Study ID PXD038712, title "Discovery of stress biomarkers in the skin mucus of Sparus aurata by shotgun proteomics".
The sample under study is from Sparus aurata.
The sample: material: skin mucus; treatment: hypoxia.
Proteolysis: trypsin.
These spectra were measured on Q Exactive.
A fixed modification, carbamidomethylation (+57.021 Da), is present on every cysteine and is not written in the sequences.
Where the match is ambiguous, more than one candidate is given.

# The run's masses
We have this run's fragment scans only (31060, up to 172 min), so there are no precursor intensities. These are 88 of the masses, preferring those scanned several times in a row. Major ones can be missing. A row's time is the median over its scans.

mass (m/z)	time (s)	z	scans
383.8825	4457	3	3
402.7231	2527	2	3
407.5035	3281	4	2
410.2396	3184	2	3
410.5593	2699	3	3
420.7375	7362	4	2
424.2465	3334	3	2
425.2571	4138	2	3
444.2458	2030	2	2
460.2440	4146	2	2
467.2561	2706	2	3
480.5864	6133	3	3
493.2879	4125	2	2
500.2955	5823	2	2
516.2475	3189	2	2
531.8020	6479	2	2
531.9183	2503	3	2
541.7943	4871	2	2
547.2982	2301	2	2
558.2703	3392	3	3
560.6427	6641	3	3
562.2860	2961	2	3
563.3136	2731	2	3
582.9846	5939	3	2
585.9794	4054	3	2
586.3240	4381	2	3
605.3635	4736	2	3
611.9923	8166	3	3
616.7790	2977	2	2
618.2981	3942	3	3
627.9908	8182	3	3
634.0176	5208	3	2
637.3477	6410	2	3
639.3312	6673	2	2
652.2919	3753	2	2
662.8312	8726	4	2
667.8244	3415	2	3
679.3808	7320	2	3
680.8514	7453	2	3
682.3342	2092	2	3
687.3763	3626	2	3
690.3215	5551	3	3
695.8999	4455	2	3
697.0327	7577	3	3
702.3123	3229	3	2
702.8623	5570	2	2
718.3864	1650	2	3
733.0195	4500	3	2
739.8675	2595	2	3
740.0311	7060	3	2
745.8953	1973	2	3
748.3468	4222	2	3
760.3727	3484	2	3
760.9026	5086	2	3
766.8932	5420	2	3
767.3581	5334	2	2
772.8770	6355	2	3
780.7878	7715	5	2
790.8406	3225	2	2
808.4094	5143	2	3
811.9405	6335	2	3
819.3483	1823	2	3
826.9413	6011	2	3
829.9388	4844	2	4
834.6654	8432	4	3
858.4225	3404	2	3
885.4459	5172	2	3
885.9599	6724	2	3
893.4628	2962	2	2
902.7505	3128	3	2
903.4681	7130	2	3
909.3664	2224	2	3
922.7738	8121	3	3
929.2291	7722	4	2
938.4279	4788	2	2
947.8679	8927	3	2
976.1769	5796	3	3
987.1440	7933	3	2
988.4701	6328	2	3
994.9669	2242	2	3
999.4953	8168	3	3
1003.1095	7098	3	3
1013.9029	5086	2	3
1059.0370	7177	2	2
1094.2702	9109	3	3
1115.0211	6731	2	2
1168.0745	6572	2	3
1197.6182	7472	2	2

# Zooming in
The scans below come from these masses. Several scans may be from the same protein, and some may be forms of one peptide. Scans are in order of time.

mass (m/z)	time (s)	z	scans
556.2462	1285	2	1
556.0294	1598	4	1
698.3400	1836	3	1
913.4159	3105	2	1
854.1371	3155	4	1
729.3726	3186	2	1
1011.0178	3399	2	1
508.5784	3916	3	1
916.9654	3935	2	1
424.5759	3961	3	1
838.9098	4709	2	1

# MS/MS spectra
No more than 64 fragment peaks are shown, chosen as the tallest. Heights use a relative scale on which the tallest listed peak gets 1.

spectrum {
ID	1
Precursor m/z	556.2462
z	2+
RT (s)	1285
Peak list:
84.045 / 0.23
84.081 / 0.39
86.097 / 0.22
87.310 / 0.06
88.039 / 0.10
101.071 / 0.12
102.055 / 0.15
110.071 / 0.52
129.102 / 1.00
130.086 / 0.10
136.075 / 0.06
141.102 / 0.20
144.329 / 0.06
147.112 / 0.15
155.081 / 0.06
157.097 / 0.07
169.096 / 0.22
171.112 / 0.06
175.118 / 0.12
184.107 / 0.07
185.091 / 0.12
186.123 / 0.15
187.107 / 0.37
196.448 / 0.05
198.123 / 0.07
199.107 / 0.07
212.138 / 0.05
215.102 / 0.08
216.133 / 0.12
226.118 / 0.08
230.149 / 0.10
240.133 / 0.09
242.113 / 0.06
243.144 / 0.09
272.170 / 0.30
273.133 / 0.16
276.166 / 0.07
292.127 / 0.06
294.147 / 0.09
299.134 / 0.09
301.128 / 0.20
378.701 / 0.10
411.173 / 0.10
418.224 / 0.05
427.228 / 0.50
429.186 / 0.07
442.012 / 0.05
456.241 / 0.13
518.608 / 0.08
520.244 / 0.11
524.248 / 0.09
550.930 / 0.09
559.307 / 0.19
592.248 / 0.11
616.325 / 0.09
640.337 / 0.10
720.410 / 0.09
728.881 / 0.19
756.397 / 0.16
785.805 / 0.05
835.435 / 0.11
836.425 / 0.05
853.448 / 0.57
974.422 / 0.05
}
Peak assignments: {"147.11": "y1 +K", "294.15": "y2 +M(+15.99)", "520.24": "y4 +PE", "974.42": "y7 +YQY", "301.13": "b2 +HY", "429.19": "b3 +Q", "592.25": "b4 +Y", "129.10": "y1-H2O", "130.09": "y1-NH3", "230.15": "y2-CH4SO", "456.24": "y4-CH4SO", "411.17": "b3-H2O", "273.13": "a2", "524.25": "prec-CH4SO^2+", "84.05": "imm(E-H2O)", "84.08": "imm(K-NH3)", "101.07": "imm(Q)", "102.06": "imm(E)", "110.07": "imm(H)", "136.08": "imm(Y)"}
Assignment: HYQYPEM(+15.99)K
Confidence: 99%
From: ATP-binding cassette sub-family E member 1 (ABCE1, A0A671TQV9)

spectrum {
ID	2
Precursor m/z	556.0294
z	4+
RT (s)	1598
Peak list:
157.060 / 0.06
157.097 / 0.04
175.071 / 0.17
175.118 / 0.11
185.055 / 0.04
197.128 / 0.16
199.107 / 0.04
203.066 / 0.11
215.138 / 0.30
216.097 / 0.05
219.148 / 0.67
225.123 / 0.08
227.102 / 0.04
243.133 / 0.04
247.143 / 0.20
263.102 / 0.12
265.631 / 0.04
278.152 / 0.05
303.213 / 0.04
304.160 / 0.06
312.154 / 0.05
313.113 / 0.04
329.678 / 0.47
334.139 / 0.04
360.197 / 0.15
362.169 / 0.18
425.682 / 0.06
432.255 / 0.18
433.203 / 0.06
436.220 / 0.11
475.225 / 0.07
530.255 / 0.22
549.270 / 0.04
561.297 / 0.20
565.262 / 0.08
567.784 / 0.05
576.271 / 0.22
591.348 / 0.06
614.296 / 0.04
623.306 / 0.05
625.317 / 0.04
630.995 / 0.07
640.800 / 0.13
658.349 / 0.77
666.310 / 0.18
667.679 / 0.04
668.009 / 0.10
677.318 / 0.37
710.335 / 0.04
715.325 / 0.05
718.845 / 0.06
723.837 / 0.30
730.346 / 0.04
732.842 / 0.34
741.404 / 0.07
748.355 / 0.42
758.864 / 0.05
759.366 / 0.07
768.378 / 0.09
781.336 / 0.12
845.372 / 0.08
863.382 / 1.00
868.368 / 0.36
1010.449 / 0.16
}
Peak assignments: {"303.21": "y2 +RK", "432.26": "y3 +E", "561.30": "y4 +E", "658.35": "y5 +P", "329.68": "y5^2+", "741.40": "y13^2+", "631.00": "y17^3+", "203.07": "b2 +DS", "640.80": "b12^2+", "732.84": "b14^2+ +PS", "185.06": "b2-H2O", "313.11": "b3-H2O", "723.84": "b14-H2O^2+", "175.07": "a2", "591.35": "int(PLPSVP)"}
Assignment: DSQSANHSSRPLPSVPEERK
Confidence: 90%
From: non-specific serine/threonine protein kinase (PAK2, A0A671VCP9)

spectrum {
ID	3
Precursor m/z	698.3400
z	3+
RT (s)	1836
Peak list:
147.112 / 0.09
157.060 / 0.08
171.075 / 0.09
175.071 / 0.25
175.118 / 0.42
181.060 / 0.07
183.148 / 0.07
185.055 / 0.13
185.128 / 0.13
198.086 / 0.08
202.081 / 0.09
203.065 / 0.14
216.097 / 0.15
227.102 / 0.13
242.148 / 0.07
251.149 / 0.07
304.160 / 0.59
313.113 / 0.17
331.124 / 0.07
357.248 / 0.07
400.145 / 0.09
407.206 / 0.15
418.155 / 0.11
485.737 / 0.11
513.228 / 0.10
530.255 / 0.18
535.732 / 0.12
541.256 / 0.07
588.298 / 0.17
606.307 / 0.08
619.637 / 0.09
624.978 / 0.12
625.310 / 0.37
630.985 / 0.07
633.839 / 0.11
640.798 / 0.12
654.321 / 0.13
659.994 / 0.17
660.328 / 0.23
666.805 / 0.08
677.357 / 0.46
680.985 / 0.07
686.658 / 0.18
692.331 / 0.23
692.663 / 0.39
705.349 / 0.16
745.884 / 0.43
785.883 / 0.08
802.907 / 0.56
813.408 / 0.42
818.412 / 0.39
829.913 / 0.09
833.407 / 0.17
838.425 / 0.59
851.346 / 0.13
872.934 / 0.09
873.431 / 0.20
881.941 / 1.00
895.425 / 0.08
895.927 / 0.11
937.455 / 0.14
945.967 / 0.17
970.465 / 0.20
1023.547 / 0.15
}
Against scan 2, this peptide measures about 128.09 Da lighter. Recurring here: that scan's b2 and b12^2+. Moved by the same mass, divided by the ion's charge: scan 2's y2 to 175.12 (y1 here), y3 to 304.16 (y2 here), y5 to 530.26 (y4 here), y13^2+ to 677.36 (y12^2+ here), y17^3+ to 588.30 (y16^3+ here).
Peak assignments: {"175.12": "y1 +R", "304.16": "y2 +E", "530.26": "y4 +PE", "813.41": "y7 +PSV", "407.21": "y7^2+", "1023.55": "y9 +PL", "633.84": "y11^2+ +SR", "677.36": "y12^2+ +S", "745.88": "y13^2+ +H", "802.91": "y14^2+ +N", "838.43": "y15^2+ +A", "881.94": "y16^2+ +S", "588.30": "y16^3+", "945.97": "y17^2+ +Q", "630.99": "y17^3+", "659.99": "y18^3+ +S", "203.07": "b2 +DS", "331.12": "b3 +Q", "418.16": "b4 +S", "535.73": "b10^2+", "640.80": "b12^2+ +PL", "895.43": "b17^2+", "513.23": "y4-NH3", "829.91": "y15-NH3^2+", "872.93": "y16-H2O^2+", "873.43": "y16-NH3^2+", "937.46": "y17-NH3^2+", "185.06": "b2-H2O", "313.11": "b3-H2O", "400.15": "b4-H2O", "175.07": "a2", "692.33": "prec-H2O^3+", "692.66": "prec-NH3^3+", "198.09": "int(SQ-H2O)", "216.10": "int(SQ)", "227.10": "int(PE)", "660.33": "y18^3+ iso1", "895.93": "b17^2+ iso1"}
Assignment: DSQSANHSSRPLPSVPEER
Confidence: 99%
From: non-specific serine/threonine protein kinase (PAK2, A0A671VCP9)

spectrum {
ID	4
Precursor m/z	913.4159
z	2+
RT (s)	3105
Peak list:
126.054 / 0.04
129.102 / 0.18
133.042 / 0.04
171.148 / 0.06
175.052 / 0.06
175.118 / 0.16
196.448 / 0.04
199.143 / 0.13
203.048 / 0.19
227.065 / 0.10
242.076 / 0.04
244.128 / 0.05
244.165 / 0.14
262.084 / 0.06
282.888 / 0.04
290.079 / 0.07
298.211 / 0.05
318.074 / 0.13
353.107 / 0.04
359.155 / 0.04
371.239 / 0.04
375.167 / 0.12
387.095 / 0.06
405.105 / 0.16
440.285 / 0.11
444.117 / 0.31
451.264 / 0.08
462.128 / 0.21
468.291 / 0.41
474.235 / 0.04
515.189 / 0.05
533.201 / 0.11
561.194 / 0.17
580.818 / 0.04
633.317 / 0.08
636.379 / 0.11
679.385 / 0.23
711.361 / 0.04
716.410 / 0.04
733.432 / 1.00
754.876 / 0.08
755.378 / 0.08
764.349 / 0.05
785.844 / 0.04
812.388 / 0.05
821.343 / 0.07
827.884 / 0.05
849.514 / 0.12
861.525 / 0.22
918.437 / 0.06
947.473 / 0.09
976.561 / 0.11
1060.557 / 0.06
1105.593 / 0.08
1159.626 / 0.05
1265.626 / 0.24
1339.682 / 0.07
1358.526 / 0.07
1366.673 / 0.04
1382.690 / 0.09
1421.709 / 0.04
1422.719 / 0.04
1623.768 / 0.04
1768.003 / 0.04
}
Peak assignments: {"175.12": "y1 +R", "371.24": "y3 +PV", "468.29": "y4 +P", "636.38": "y6 +PA", "733.43": "y7 +P", "861.53": "y8 +K", "976.56": "y9 +D", "1105.59": "y10 +E", "1265.63": "y11 +C", "633.32": "y11^2+", "1421.71": "y13 +GV", "711.36": "y13^2+", "754.88": "y14^2+ +S", "1623.77": "y15 +D", "812.39": "y15^2+", "203.05": "b1 +(+42.01)-C", "318.07": "b2 +D", "405.11": "b3 +S", "462.13": "b4 +G", "561.19": "b5 +V", "1358.53": "b12", "451.26": "y4-NH3", "716.41": "y7-NH3", "387.10": "b3-H2O", "444.12": "b4-H2O", "175.05": "a1", "290.08": "a2", "533.20": "a5", "244.13": "int(DK)", "359.16": "int(DSGV)", "133.04": "imm(C(cam))", "755.38": "y14^2+ iso1", "1422.72": "y13 iso1"}
Assignment: (+42.01)-CDSGVCEDKPPAPPVR
Confidence: 99%
From: non-specific serine/threonine protein kinase (PAK2, A0A671VCP9)

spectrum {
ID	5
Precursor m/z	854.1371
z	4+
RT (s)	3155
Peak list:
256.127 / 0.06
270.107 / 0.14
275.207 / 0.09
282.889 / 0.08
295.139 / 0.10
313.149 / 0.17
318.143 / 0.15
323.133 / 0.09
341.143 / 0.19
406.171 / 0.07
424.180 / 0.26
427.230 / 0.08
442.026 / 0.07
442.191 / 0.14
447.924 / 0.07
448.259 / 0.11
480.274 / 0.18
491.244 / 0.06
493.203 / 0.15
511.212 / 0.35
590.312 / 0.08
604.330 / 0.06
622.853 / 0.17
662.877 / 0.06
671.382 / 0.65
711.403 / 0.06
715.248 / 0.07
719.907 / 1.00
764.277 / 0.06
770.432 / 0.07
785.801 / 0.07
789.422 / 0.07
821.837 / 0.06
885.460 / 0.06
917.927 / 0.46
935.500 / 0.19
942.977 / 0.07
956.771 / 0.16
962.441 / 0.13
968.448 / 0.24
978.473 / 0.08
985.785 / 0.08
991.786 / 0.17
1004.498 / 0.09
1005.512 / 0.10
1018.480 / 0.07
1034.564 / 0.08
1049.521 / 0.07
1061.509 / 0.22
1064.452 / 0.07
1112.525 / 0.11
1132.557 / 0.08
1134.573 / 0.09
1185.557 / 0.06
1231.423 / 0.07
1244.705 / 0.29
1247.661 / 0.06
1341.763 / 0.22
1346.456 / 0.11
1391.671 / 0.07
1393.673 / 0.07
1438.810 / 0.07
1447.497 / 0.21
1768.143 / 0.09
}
Peak assignments: {"935.50": "y8", "1034.56": "y9 +V", "1244.71": "y11 +PI", "622.85": "y11^2+", "1341.76": "y12 +P", "671.38": "y12^2+", "447.92": "y12^3+", "1438.81": "y13 +P", "719.91": "y13^2+", "480.27": "y13^3+", "770.43": "y14^2+ +T", "885.46": "y16^2+ +DD", "942.98": "y17^2+ +D", "962.44": "y28^3+", "270.11": "b3 +(-17.03)-QGT", "341.14": "b4 +A", "442.19": "b5 +T", "323.13": "b4-H2O", "424.18": "b5-H2O", "511.21": "b6-H2O", "313.15": "a4", "427.23": "int(PSGGK)", "448.26": "y12^3+ iso1"}
Assignment: (-17.03)-QGTATSPSGGKGGDDDDDDDTPPPIVAPRPEHTK
Confidence: 90%
From: non-specific serine/threonine protein kinase (PAK2, A0A671VCP9)

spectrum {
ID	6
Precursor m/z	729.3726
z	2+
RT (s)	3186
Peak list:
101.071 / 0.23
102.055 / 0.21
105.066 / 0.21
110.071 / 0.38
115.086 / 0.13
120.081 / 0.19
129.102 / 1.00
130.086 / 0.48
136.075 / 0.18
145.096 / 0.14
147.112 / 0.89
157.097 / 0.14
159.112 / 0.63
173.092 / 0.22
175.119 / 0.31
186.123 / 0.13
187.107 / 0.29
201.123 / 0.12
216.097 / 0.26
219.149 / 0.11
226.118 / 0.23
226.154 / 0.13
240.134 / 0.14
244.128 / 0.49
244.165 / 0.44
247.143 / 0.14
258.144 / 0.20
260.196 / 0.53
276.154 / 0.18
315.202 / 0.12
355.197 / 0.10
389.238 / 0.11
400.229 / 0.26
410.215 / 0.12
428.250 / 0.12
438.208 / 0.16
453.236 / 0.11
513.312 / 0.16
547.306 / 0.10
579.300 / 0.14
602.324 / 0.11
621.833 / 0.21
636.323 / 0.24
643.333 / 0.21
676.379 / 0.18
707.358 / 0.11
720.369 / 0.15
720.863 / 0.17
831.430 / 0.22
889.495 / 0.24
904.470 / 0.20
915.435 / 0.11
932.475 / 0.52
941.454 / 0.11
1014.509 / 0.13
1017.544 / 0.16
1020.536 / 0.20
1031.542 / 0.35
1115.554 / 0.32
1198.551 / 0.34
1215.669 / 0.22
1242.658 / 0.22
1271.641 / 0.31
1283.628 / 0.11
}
Peak assignments: {"147.11": "y1 +K", "260.20": "y2 +L", "389.24": "y3 +E", "547.31": "y5 +SA", "889.50": "y8 +TQL", "1020.54": "y9 +M", "579.30": "y10^2+ +H", "643.33": "y12^2+ +AG", "173.09": "b2 +TA", "244.13": "b3 +A", "438.21": "b5 +GH", "1198.55": "b12", "129.10": "y1-H2O", "130.09": "y1-NH3", "226.12": "b3-H2O", "145.10": "a2", "410.22": "a5", "720.37": "prec-H2O^2+", "720.86": "prec-NH3^2+", "101.07": "imm(Q)", "102.06": "imm(E)", "110.07": "imm(H)"}
Assignment: TAAGHMTQLSAELK
Confidence: 99%
From: Desmoplakin b (LOC115591463, A0A671W820)

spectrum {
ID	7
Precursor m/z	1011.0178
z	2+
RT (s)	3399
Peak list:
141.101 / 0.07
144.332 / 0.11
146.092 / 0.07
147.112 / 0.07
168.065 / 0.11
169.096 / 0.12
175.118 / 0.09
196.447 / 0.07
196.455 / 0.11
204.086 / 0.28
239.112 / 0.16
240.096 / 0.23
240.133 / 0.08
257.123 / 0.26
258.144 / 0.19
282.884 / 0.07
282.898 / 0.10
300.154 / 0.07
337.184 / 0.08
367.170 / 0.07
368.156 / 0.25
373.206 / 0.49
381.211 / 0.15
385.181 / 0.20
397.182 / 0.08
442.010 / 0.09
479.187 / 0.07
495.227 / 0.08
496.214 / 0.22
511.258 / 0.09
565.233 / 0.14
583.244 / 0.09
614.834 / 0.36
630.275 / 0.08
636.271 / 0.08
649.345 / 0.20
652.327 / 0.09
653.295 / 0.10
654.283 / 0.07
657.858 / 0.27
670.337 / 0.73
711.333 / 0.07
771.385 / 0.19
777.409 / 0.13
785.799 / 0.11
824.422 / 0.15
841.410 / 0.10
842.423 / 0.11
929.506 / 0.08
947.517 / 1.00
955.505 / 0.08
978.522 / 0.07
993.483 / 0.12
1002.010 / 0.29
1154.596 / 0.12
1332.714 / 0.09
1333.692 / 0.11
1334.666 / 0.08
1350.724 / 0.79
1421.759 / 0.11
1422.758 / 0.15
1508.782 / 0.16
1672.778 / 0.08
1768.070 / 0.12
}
Peak assignments: {"147.11": "y1 +K", "373.21": "y3 +PE", "670.34": "y6 +PAE", "771.39": "y7 +T", "842.42": "y8 +A", "955.51": "y9 +L", "1154.60": "y11 +AQ", "1350.72": "y13 +PV", "1421.76": "y14 +A", "1508.78": "y15 +S", "257.12": "b2 +QQ", "385.18": "b3 +Q", "258.14": "y2-H2O", "652.33": "y6-H2O", "1332.71": "y13-H2O", "239.11": "b2-H2O", "240.10": "b2-NH3", "367.17": "b3-H2O", "368.16": "b3-NH3", "495.23": "b4-H2O", "496.21": "b4-NH3", "583.24": "b5-NH3", "653.30": "b6-H2O", "654.28": "b6-NH3", "1334.67": "b13-NH3", "1002.01": "prec-H2O^2+", "141.10": "int(AP-CO)", "169.10": "int(AP)", "1422.76": "y14 iso1"}
Assignment: QQQQSAPVAQLATPAEPEK
Confidence: 99%
From: Calcium homeostasis endoplasmic reticulum protein (CHERP, A0A671UWP4)

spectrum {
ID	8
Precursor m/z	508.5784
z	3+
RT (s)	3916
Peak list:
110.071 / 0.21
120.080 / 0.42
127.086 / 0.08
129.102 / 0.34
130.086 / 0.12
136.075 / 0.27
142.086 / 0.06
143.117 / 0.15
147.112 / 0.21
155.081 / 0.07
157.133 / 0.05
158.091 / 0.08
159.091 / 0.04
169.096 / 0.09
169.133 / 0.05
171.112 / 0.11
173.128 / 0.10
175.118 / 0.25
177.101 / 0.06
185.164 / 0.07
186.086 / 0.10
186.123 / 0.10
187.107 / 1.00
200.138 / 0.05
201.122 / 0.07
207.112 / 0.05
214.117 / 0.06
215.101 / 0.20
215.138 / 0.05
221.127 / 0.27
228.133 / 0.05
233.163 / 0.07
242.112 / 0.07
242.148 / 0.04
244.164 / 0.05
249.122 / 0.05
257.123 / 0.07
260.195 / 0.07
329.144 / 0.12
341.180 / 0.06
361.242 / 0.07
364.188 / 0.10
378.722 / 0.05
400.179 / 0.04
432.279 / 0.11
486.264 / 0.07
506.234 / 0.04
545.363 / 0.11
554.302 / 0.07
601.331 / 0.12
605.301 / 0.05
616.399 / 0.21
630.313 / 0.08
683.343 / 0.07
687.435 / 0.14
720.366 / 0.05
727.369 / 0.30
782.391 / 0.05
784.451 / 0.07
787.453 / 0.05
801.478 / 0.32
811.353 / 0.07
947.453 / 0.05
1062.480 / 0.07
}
Peak assignments: {"175.12": "y1 +R", "554.30": "y4 +EIH", "683.34": "y5 +E", "947.45": "y7 +TY", "1062.48": "y8 +D", "249.12": "b2 +TF", "158.09": "y1-NH3", "221.13": "a2", "329.14": "int(NVD)", "110.07": "imm(H)", "120.08": "imm(F)", "136.08": "imm(Y)"}
Assignment: TFNVDTYEEIHR
Confidence: 90%
From: COP9 signalosome complex subunit 1 (GPS1, A0A671VGP9)

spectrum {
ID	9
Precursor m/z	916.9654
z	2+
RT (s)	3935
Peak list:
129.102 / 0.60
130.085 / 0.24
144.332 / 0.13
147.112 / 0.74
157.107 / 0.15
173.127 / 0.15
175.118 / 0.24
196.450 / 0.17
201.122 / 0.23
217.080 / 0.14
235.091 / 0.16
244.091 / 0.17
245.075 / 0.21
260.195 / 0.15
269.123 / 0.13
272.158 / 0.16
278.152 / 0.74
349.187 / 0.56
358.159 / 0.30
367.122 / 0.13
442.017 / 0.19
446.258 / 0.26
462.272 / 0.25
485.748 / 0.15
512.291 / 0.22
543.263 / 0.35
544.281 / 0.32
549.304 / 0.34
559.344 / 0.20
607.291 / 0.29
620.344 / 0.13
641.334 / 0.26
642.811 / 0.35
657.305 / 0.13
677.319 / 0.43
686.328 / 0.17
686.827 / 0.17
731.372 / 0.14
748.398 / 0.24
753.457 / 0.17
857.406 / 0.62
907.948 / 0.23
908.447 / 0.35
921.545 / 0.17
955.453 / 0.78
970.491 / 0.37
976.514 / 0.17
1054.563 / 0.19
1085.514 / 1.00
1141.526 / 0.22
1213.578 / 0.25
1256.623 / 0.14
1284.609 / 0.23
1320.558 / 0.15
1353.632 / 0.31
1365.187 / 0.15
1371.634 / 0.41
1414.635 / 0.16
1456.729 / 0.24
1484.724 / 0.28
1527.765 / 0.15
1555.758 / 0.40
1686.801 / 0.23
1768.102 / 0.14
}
Peak assignments: {"147.11": "y1 +K", "278.15": "y2 +M", "349.19": "y3 +A", "462.27": "y4 +L", "549.30": "y5 +S", "620.34": "y6 +A", "748.40": "y7 +Q", "976.51": "y9 +LD", "512.29": "b4", "641.33": "b5 +E", "857.41": "b7 +TD", "970.49": "b8 +L", "485.75": "b8^2+", "1085.51": "b9 +D", "543.26": "b9^2+", "1213.58": "b10 +Q", "607.29": "b10^2+", "1284.61": "b11 +A", "642.81": "b11^2+", "1371.63": "b12 +S", "686.33": "b12^2+", "1484.72": "b13 +L", "1555.76": "b14 +A", "1686.80": "b15 +M", "129.10": "y1-H2O", "130.09": "y1-NH3", "731.37": "y7-NH3", "1353.63": "b12-H2O", "677.32": "b12-H2O^2+", "1256.62": "a11", "1456.73": "a13", "1527.77": "a14", "907.95": "prec-H2O^2+", "908.45": "prec-NH3^2+", "173.13": "int(SL-CO)", "201.12": "int(SL)", "217.08": "int(TD)", "244.09": "int(DQ)", "272.16": "int(ASL)", "686.83": "b12^2+ iso1"}
Assignment: RQQVETDLDQASLAMK
Confidence: 99%
From: Desmoplakin b (LOC115591463, A0A671W820)

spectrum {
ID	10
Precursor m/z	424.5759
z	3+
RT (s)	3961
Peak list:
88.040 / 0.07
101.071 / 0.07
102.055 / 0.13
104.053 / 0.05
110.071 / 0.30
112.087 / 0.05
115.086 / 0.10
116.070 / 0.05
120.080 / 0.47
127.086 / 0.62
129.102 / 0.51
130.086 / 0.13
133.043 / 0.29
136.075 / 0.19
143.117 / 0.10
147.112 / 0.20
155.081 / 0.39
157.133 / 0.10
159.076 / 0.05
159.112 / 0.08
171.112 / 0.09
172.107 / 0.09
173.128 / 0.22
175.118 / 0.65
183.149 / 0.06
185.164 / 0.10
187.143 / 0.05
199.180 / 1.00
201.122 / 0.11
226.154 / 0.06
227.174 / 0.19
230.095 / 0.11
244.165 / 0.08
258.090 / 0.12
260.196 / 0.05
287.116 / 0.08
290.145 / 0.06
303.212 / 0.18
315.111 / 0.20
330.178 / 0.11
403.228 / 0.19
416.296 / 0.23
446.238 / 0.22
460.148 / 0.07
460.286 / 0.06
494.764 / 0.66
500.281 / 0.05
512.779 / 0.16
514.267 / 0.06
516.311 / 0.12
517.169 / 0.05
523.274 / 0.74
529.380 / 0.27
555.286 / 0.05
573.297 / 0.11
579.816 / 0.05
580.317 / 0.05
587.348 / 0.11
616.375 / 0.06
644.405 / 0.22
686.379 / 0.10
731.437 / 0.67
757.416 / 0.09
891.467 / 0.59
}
Peak assignments: {"175.12": "y1 +R", "303.21": "y2 +K", "416.30": "y3 +L", "529.38": "y4 +I", "644.41": "y5 +D", "731.44": "y6 +S", "891.47": "y7 +C", "446.24": "y7^2+", "494.76": "y8^2+ +P", "330.18": "y8^3+", "523.27": "y9^2+ +G", "579.82": "y10^2+ +L", "227.17": "b2 +LL", "514.27": "y9-H2O^2+", "199.18": "a2", "127.09": "int(GP-CO)", "143.12": "int(LG-CO)", "155.08": "int(GP)", "171.11": "int(LG)", "230.10": "int(PC-CO)", "258.09": "int(PC)", "315.11": "int(GPC)", "460.15": "int(PCSD)", "88.04": "imm(D)", "112.09": "imm(R-NH3)", "133.04": "imm(C(cam))", "580.32": "y10^2+ iso1"}
Assignment: LLGPCSDILKR
Confidence: 99%
From: cAMP-dependent protein kinase type I-alpha regulatory subunit (PRKAR1A, A0A671UCD8)

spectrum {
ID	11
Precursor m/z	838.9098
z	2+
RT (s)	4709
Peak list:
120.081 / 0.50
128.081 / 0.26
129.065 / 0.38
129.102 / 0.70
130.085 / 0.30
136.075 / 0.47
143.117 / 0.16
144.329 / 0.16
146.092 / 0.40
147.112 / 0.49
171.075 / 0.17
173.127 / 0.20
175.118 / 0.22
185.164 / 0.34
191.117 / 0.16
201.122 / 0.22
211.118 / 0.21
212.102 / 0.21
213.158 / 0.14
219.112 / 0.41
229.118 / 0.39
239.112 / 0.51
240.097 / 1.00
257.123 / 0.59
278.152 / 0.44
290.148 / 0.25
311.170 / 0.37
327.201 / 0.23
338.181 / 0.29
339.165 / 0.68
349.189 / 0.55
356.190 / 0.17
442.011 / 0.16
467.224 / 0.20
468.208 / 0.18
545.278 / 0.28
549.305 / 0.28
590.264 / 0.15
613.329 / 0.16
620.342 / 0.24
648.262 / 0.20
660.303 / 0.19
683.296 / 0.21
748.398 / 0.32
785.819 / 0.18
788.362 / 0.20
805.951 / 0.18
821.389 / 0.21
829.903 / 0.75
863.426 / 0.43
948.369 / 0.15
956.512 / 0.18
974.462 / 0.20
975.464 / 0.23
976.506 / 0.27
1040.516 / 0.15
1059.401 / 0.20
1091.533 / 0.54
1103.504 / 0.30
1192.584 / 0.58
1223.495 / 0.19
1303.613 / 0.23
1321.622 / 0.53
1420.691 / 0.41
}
Relative to scan 9, this peptide measures about 156.11 Da lighter. Shared peaks include that scan's y1, y2, y3, y5, y6, y7 and y9.
Peak assignments: {"147.11": "y1 +K", "278.15": "y2 +M", "349.19": "y3 +A", "549.31": "y5 +SL", "620.34": "y6 +A", "748.40": "y7 +Q", "863.43": "y8 +D", "976.51": "y9 +L", "1091.53": "y10 +D", "1192.58": "y11 +T", "1321.62": "y12 +E", "1420.69": "y13 +V", "257.12": "b2 +QQ", "356.19": "b3 +V", "129.10": "y1-H2O", "130.09": "y1-NH3", "1303.61": "y12-H2O", "239.11": "b2-H2O", "240.10": "b2-NH3", "338.18": "b3-H2O", "339.17": "b3-NH3", "467.22": "b4-H2O", "468.21": "b4-NH3", "683.30": "b6-H2O", "829.90": "prec-H2O^2+", "173.13": "int(SL-CO)", "201.12": "int(SL)", "229.12": "int(VE)"}
Assignment: QQVETDLDQASLAMK
Confidence: 99%
From: Desmoplakin b (LOC115591463, A0A671W820)
Apparently also in the isolation window: LVNMLESVQDNQQR, 2+, precursor 837.41. Ions: y1 175.12, b2 213.16, b3 327.20, y4 545.28, y5 660.30, y6 788.36, y8 974.46, y9 1103.50

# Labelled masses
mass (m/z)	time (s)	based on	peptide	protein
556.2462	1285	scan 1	HYQYPEM(+15.99)K	ABCE1
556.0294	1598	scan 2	DSQSANHSSRPLPSVPEERK	PAK2
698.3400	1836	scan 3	DSQSANHSSRPLPSVPEER	PAK2
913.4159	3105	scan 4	(+42.01)-CDSGVCEDKPPAPPVR	PAK2
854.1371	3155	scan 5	(-17.03)-QGTATSPSGGKGGDDDDDDDTPPPIVAPRPEHTK	PAK2
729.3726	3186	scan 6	TAAGHMTQLSAELK	Desmoplakin b (A0A671W820)
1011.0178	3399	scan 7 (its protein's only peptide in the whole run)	QQQQSAPVAQLATPAEPEK	CHERP (rests on one peptide)
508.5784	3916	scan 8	TFNVDTYEEIHR	GPS1
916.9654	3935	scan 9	RQQVETDLDQASLAMK	Desmoplakin b (A0A671W820)
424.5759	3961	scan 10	LLGPCSDILKR	PRKAR1A
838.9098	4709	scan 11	QQVETDLDQASLAMK	Desmoplakin b (A0A671W820)

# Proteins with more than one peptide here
- Scans 2, 3, 4 and 5: 4 peptides of non-specific serine/threonine protein kinase (PAK2, A0A671VCP9). These scans cover residues 2-17, 27-46 and 165-198 of its 528 residues.
- Scans 6, 9 and 11: 3 peptides of Desmoplakin b (LOC115591463, A0A671W820). These scans cover residues 1277-1292 and 1335-1348 of its 2365 residues.